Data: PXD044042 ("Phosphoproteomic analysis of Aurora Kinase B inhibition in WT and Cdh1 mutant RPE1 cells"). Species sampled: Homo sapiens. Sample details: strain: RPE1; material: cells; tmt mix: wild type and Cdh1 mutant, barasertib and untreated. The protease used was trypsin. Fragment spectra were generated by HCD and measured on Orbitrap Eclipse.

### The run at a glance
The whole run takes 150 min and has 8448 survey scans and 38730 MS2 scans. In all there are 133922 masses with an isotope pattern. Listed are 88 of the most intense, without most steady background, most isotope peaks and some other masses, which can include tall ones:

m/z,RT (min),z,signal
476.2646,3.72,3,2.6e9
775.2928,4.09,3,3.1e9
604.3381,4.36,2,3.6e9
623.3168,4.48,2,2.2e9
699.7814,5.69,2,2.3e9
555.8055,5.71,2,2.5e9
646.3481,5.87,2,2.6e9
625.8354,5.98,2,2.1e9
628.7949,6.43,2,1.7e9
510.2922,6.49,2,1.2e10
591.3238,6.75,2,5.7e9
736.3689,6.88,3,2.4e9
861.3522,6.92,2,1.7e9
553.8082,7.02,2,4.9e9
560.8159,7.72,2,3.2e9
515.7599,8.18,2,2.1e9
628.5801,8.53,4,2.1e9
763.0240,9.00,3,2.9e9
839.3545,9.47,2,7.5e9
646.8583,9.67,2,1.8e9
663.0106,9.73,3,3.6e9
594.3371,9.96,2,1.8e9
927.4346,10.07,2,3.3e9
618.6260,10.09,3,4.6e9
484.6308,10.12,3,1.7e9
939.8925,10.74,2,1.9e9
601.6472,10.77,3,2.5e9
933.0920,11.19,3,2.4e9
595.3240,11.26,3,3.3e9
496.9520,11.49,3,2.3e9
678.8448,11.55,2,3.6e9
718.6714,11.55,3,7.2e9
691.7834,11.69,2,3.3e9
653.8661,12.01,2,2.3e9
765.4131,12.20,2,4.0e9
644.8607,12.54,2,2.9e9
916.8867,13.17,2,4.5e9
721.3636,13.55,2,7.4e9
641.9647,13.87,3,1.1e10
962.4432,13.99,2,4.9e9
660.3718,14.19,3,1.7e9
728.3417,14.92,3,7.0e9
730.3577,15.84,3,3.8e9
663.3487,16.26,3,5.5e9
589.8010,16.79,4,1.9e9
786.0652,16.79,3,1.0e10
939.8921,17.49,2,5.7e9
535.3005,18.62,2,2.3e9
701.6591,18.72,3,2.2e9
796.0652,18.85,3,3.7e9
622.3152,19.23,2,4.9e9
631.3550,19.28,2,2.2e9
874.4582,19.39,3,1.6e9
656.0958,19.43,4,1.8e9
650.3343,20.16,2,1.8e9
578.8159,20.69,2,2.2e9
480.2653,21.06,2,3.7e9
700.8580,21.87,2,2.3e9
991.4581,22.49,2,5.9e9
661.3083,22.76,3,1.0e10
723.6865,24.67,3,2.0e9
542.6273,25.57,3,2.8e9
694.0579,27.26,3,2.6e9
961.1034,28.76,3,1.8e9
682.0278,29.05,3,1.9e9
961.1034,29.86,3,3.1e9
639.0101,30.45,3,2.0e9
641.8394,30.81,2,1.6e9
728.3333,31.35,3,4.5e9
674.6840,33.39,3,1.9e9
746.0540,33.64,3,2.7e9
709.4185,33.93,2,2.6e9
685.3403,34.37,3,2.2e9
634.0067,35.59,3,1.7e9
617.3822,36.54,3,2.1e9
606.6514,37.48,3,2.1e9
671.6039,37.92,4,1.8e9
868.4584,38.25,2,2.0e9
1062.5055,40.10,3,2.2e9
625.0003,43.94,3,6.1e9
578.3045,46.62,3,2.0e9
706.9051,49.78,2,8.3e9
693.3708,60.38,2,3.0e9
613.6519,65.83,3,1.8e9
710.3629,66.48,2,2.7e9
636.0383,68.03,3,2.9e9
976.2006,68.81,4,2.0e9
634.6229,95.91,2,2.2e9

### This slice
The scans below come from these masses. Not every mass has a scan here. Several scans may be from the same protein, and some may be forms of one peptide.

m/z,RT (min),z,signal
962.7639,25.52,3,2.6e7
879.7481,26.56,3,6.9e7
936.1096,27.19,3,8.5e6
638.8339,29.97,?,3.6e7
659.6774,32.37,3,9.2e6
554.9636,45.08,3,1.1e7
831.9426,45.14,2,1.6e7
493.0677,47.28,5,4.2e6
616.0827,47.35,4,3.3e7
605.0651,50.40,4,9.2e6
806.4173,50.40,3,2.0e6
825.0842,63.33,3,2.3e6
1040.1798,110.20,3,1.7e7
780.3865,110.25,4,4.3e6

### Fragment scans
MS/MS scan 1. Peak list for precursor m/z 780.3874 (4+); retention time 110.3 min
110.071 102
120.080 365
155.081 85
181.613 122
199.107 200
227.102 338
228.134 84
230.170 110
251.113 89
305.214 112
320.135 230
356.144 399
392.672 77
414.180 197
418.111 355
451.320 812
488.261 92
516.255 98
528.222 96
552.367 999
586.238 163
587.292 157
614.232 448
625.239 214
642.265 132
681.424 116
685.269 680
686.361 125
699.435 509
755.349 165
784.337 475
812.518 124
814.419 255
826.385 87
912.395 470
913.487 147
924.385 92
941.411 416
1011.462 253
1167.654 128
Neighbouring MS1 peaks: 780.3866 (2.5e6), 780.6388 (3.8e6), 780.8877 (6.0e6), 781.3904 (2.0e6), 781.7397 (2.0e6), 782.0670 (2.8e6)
Peptide call: [Acetyl]-AHS[Phospho]PVAVQVPGMQNNIADPEELFTK[TMTpro] (0.99)
Ion assignments: 110.071 (imm(H)); 120.080 (imm(F)); 155.081 (int PG); 199.107 (int PE-CO); 227.102 (int PE); 228.134 (int VQ); 251.113 (b2+); 305.214 (tag ion); 320.135 (b3-H3PO4+); 356.144 (int PEE); 392.672 (b7++); 414.180 (int PGMQ); 418.111 (b3+); 451.320 (y1+); 516.255 (b5-H3PO4+); 528.222 (int PGMQN); 552.367 (y2+); 586.238 (a5+); 587.292 (b6-H3PO4+); 614.232 (b5+); 642.265 (int PGMQNN); 681.424 (y3-H2O+); 685.269 (b6+); 686.361 (b7-H3PO4+); 699.435 (y3+); 784.337 (b7+); 812.518 (y4+); 814.419 (b8-H3PO4+); 912.395 (b8+); 913.487 (b9-H3PO4+); 1011.462 (b9+); 1167.654 (y7+)

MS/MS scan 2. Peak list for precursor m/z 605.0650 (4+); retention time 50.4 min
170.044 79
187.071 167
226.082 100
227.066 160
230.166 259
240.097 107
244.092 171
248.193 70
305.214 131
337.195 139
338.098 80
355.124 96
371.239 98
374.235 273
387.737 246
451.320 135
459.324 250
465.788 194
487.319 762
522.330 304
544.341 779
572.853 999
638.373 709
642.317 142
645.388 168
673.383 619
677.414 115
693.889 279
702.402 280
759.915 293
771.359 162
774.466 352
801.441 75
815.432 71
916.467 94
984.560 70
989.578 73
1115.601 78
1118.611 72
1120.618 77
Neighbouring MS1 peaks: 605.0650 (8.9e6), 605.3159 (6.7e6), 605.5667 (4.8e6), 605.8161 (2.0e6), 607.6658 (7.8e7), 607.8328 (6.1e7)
Peptide call: [TMTpro]-S[Phospho]LGEQDQMTLRPPEK[TMTpro] (0.99)
Ion assignments: 187.071 (int GE); 244.092 (int QD); 305.214 (tag ion); 371.239 (int TLR); 387.737 (y4++); 451.320 (y1+); 465.788 (y5++); 487.319 (b2-H3PO4+); 522.330 (y6++); 544.341 (b3-H3PO4+); 572.853 (y7++); 638.373 (y8++); 642.317 (b3+); 673.383 (b4-H3PO4+); 677.414 (y3+); 693.889 (y9-NH3++); 702.402 (y9++); 759.915 (y10++); 771.359 (b4+); 774.466 (y4+); 801.441 (b5-H3PO4+); 815.432 (y11-NH3++); 916.467 (b6-H3PO4+)

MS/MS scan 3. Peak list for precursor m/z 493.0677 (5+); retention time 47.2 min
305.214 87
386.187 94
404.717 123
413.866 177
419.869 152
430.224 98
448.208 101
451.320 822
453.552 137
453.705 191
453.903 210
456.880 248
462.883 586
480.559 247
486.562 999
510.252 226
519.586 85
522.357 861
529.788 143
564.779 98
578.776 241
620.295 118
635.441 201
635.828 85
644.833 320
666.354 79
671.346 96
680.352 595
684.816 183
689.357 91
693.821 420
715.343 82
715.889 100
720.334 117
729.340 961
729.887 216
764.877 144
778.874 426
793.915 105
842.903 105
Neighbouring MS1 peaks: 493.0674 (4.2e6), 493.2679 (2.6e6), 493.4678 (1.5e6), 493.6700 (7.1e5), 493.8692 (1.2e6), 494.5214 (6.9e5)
Peptide call: [TMTpro]-YRS[Phospho]DIHTEAVQAALAK[TMTpro] (0.99)
Ion assignments: 305.214 (tag ion); 386.187 (b6+++); 404.717 (b4-H3PO4++); 419.869 (b7+++); 451.320 (y1+); 453.705 (b4++); 462.883 (b8+++); 486.562 (b9+++); 510.252 (b5++); 519.586 (b10+++); 522.357 (y2+); 529.788 (b6-H3PO4++); 578.776 (b6++); 620.295 (b7-H2O++); 635.441 (y3+); 644.833 (b8-H3PO4++); 680.352 (b9-H3PO4++); 684.816 (b8-H2O++); 693.821 (b8++); 720.334 (b9-H2O++); 729.340 (b9++); 729.887 (b10-H3PO4++); 778.874 (b10++); 793.915 (b11-H3PO4++); 842.903 (b11++)

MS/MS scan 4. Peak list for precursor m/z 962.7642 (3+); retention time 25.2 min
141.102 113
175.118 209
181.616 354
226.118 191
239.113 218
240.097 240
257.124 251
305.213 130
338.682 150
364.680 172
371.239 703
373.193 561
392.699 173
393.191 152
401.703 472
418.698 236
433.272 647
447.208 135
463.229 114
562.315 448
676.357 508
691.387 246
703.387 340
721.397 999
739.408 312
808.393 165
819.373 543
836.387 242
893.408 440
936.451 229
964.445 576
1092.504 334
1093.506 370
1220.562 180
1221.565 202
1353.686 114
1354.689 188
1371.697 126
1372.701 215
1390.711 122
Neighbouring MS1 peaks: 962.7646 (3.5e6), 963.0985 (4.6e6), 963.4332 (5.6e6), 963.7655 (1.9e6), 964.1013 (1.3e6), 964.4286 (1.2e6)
Peptide call: [TMTpro]-QENC[Carbamidomethyl]GAQQVPAGPGTST[Phospho]PPSS[Phospho]PVR (0.50) or [TMTpro]-QENC[Carbamidomethyl]GAQQVPAGPGTS[Phospho]TPPSS[Phospho]PVR (0.20) or [TMTpro]-QENC[Carbamidomethyl]GAQQVPAGPGT[Phospho]STPPSS[Phospho]PVR (0.10)
Positional isomers that this scan does not fully resolve.
Ion assignments (first sequence): 175.118 (y1+); 226.118 (int PAG); 257.124 (int QQ); 305.213 (tag ion); 371.239 (y3+); 433.272 (b1+); 562.315 (b2+); 676.357 (b3+); 721.397 (y7-H3PO4+); 808.393 (a4+); 819.373 (y7+); 836.387 (b4+); 893.408 (b5+); 936.451 (a6+); 964.445 (b6+); 1092.504 (b7+); 1093.506 (b7+ isotope); 1220.562 (b8+); 1221.565 (b8+ isotope)

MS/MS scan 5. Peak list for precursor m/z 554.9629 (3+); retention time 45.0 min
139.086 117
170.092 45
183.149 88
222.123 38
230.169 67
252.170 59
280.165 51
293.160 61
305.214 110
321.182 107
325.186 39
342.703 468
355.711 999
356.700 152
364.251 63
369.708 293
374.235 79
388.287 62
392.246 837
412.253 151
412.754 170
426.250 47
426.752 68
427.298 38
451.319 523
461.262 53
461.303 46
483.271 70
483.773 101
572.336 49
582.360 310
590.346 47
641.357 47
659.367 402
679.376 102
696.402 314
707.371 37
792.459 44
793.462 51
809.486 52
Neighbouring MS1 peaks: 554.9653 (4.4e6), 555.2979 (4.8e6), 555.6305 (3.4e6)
Peptide call: [TMTpro]-SPTS[Phospho]PLNMK[TMTpro] (0.98)
Ion assignments: 305.214 (tag ion); 325.186 (int PLN); 364.251 (a1+); 392.246 (b1+); 451.319 (y1+); 461.303 (a2+); 572.336 (b3-H2O+); 582.360 (y2+); 590.346 (b3+); 659.367 (b4-H3PO4+); 679.376 (y3-NH3+); 696.402 (y3+); 792.459 (y4-NH3+); 809.486 (y4+)

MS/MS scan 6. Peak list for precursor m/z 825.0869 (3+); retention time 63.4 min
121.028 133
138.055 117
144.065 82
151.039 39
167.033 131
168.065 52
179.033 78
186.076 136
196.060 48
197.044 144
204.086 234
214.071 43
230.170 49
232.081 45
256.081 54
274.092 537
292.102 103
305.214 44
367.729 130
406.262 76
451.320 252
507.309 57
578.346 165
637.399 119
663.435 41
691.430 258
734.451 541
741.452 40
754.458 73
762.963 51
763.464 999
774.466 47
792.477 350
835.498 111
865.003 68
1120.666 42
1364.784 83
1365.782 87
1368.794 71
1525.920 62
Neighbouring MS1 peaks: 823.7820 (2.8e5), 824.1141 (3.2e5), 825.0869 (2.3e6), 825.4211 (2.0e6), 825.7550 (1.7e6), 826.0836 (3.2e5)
Peptide call: [TMTpro]-TTALTPWK[TMTpro] with O-linked sugar of composition HexNAc1Hex1NeuAc2 (+947.323 Da); the site is not settled (0.90)
Ion assignments: 138.055 (oxonium HexNAc fragment); 144.065 (oxonium HexNAc fragment); 168.065 (oxonium HexNAc-2H2O); 186.076 (oxonium HexNAc-H2O); 204.086 (oxonium HexNAc); 274.092 (oxonium NeuAc-H2O); 292.102 (oxonium NeuAc); 305.214 (tag ion); 367.729 (y3++); 406.262 (b1+); 451.320 (y1+); 507.309 (b2+); 578.346 (b3+); 637.399 (y2+); 663.435 (a4+); 691.430 (b4+); 734.451 (y3+); 763.464 (Y0++); 774.466 (b5-H2O+); 792.477 (b5+); 835.498 (y4+); 865.003 (Y1++); 1120.666 (y7+); 1525.920 (Y0+)

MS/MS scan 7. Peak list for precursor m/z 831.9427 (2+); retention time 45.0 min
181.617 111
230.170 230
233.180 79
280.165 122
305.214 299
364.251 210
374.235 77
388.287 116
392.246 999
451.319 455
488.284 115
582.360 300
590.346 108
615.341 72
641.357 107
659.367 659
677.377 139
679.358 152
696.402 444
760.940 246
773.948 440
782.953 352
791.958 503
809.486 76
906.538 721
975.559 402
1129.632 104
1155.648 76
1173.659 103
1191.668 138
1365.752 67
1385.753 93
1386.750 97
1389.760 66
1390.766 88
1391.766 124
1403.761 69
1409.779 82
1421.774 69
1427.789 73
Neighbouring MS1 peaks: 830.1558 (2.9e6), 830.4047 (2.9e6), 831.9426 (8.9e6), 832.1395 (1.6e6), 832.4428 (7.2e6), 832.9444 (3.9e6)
Same neutral mass as scan 5, at another charge and at about the same time. Shared peaks include scan 5's b1+, b3+, y1+, y2+, y3+ and y4+.
Peptide call: [TMTpro]-SPTS[Phospho]PLNMK[TMTpro] (0.99)
Ion assignments: 305.214 (tag ion); 364.251 (a1+); 392.246 (b1+); 451.319 (y1+); 488.284 (y6-H3PO4++); 582.360 (y2+); 590.346 (b3+); 659.367 (b4-H3PO4+); 696.402 (y3+); 782.953 (prec-H3PO4++); 809.486 (y4+); 906.538 (y5+); 975.559 (y6-H3PO4+); 1173.659 (y8-H3PO4+)

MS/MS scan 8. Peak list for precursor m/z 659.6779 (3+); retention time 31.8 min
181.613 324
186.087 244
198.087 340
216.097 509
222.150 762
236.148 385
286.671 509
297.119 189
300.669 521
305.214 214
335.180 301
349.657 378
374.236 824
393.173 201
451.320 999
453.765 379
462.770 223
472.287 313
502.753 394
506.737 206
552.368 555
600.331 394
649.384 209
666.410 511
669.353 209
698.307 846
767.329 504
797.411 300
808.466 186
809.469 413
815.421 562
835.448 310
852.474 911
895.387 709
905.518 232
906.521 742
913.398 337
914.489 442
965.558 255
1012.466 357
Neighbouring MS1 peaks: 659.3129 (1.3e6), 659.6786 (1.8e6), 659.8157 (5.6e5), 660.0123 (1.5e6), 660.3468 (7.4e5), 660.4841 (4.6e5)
Peptide call: [TMTpro]-S[Phospho]PESQVIGENTK[TMTpro] (0.99)
Ion assignments: 198.087 (int SQ-H2O); 216.097 (int SQ); 305.214 (tag ion); 451.320 (y1+); 552.368 (y2+); 600.331 (b3-H3PO4+); 649.384 (y3-NH3+); 666.410 (y3+); 698.307 (b3+); 767.329 (b4-H2O+); 815.421 (b5-H3PO4+); 835.448 (y5-NH3+); 852.474 (y5+); 895.387 (b5-H2O+); 913.398 (b5+); 914.489 (b6-H3PO4+); 965.558 (y6+); 1012.466 (b6+)

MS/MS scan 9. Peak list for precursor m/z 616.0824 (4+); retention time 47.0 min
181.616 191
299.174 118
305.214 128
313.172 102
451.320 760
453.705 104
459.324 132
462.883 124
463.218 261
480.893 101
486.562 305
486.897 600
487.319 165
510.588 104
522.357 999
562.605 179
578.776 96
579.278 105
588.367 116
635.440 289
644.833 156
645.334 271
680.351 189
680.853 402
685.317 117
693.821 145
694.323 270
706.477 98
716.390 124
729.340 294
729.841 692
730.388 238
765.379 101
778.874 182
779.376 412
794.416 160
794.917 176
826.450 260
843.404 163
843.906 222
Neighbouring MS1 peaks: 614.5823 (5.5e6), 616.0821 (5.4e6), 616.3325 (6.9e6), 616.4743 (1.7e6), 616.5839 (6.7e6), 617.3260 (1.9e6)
The same neutral mass as scan 3, in a different charge state and at about the same time. The peaks in common include scan 3's b8++, b8+++, b9++, b9+++, b10++, y1+, y2+ and y3+.
Peptide call: [TMTpro]-YRS[Phospho]DIHTEAVQAALAK[TMTpro] (0.85) or [TMTpro]-Y[Phospho]RSDIHTEAVQAALAK[TMTpro] (0.05) or [TMTpro]-YRSDIHT[Phospho]EAVQAALAK[TMTpro] (0.05)
Positional isomers that this scan does not fully resolve.
Ion assignments (first sequence): 305.214 (tag ion); 451.320 (y1+); 453.705 (b4++); 462.883 (b8+++); 486.562 (b9+++); 522.357 (y2+); 578.776 (b6++); 579.278 (b6++ isotope); 635.440 (y3+); 644.833 (b8-H3PO4++); 680.351 (b9-H3PO4++); 693.821 (b8++); 706.477 (y4+); 729.340 (b9++); 778.874 (b10++)

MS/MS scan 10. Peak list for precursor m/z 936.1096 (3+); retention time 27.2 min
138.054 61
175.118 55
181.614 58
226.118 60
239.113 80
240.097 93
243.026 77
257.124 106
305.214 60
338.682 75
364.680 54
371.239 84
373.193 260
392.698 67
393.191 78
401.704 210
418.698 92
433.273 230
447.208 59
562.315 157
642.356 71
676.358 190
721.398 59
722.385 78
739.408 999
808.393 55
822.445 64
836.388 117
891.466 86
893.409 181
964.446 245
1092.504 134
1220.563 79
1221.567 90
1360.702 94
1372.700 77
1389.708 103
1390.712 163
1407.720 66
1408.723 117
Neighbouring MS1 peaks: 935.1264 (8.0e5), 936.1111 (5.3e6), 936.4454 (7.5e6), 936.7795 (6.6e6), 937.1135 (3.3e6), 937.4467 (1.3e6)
Peptide call: [TMTpro]-QENC[Carbamidomethyl]GAQQVPAGPGTST[Phospho]PPSSPVR (0.90) or [TMTpro]-QENC[Carbamidomethyl]GAQQVPAGPGTS[Phospho]TPPSSPVR (0.05)
Positional isomers that this scan does not fully resolve.
Ion assignments (first sequence): 175.118 (y1+); 226.118 (int PAG); 257.124 (int QQ); 305.214 (tag ion); 371.239 (y3+); 433.273 (b1+); 562.315 (b2+); 642.356 (y6+); 676.358 (b3+); 721.398 (y7-H2O+); 722.385 (y7-NH3+); 739.408 (y7+); 808.393 (a4+); 822.445 (y8-H3PO4+); 836.388 (b4+); 893.409 (b5+); 964.446 (b6+); 1092.504 (b7+); 1220.563 (b8+); 1221.567 (b8+ isotope); 1389.708 (y15-H3PO4+); 1390.712 (y15-H3PO4+ isotope)

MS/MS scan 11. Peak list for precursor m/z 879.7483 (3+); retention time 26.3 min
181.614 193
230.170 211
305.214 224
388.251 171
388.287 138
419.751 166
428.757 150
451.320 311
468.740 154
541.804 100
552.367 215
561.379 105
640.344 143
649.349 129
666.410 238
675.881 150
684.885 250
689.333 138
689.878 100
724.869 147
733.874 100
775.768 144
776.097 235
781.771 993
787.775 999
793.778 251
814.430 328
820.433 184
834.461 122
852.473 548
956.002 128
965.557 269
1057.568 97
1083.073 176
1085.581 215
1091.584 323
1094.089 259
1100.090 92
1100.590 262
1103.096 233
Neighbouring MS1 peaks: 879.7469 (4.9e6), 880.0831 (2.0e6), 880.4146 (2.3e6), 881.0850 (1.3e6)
Peptide call: [TMTpro]-T[Phospho]RS[Phospho]RS[Phospho]PESQVIGENTK[TMTpro] (0.30) or [TMTpro]-T[Phospho]RSRS[Phospho]PES[Phospho]QVIGENTK[TMTpro] (0.30) or [TMTpro]-T[Phospho]RS[Phospho]RSPES[Phospho]QVIGENTK[TMTpro] (0.10) or [TMTpro]-TRS[Phospho]RS[Phospho]PES[Phospho]QVIGENTK[TMTpro] (0.05)
Positional isomers that this scan does not fully resolve.
Ion assignments (first sequence): 305.214 (tag ion); 451.320 (y1+); 552.367 (y2+); 666.410 (y3+); 834.461 (y5-H2O+); 852.473 (y5+); 965.557 (y6+)

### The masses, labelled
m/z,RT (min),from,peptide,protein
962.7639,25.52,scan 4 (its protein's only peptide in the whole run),[TMTpro]-QENC[Carbamidomethyl]GAQQVPAGPGTST[Phospho]PPSS[Phospho]PVR (uncertain),"DUS3L, if the peptide is right (rests on one peptide)"
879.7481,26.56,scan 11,[TMTpro]-T[Phospho]RS[Phospho]RS[Phospho]PESQVIGENTK[TMTpro] (only a guess),"ZRANB2, if the peptide is right"
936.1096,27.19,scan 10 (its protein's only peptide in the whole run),[TMTpro]-QENC[Carbamidomethyl]GAQQVPAGPGTST[Phospho]PPSSPVR (site uncertain),DUS3L (rests on one peptide)
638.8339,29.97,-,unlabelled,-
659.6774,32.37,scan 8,[TMTpro]-S[Phospho]PESQVIGENTK[TMTpro],ZRANB2
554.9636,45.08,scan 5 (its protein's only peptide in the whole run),[TMTpro]-SPTS[Phospho]PLNMK[TMTpro],SMARCA1 (rests on one peptide)
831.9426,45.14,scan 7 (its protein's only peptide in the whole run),[TMTpro]-SPTS[Phospho]PLNMK[TMTpro],SMARCA1 (rests on one peptide)
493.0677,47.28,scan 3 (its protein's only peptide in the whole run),[TMTpro]-YRS[Phospho]DIHTEAVQAALAK[TMTpro],DIP2B (rests on one peptide)
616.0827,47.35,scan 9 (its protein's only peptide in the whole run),[TMTpro]-YRS[Phospho]DIHTEAVQAALAK[TMTpro] (site uncertain),DIP2B (rests on one peptide)
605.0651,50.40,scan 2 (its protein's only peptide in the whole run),[TMTpro]-S[Phospho]LGEQDQMTLRPPEK[TMTpro],NES (rests on one peptide)
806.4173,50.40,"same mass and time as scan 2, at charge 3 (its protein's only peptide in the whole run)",[TMTpro]-S[Phospho]LGEQDQMTLRPPEK[TMTpro],NES (rests on one peptide)
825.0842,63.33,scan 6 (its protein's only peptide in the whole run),[TMTpro]-TTALTPWK[TMTpro] with O-linked sugar of composition HexNAc1Hex1NeuAc2 (+947.323 Da) (unlocalised),NTM (rests on one peptide)
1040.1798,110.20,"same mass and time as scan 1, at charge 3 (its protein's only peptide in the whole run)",[Acetyl]-AHS[Phospho]PVAVQVPGMQNNIADPEELFTK[TMTpro],STK26 (rests on one peptide)
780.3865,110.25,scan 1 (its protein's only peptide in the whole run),[Acetyl]-AHS[Phospho]PVAVQVPGMQNNIADPEELFTK[TMTpro],STK26 (rests on one peptide)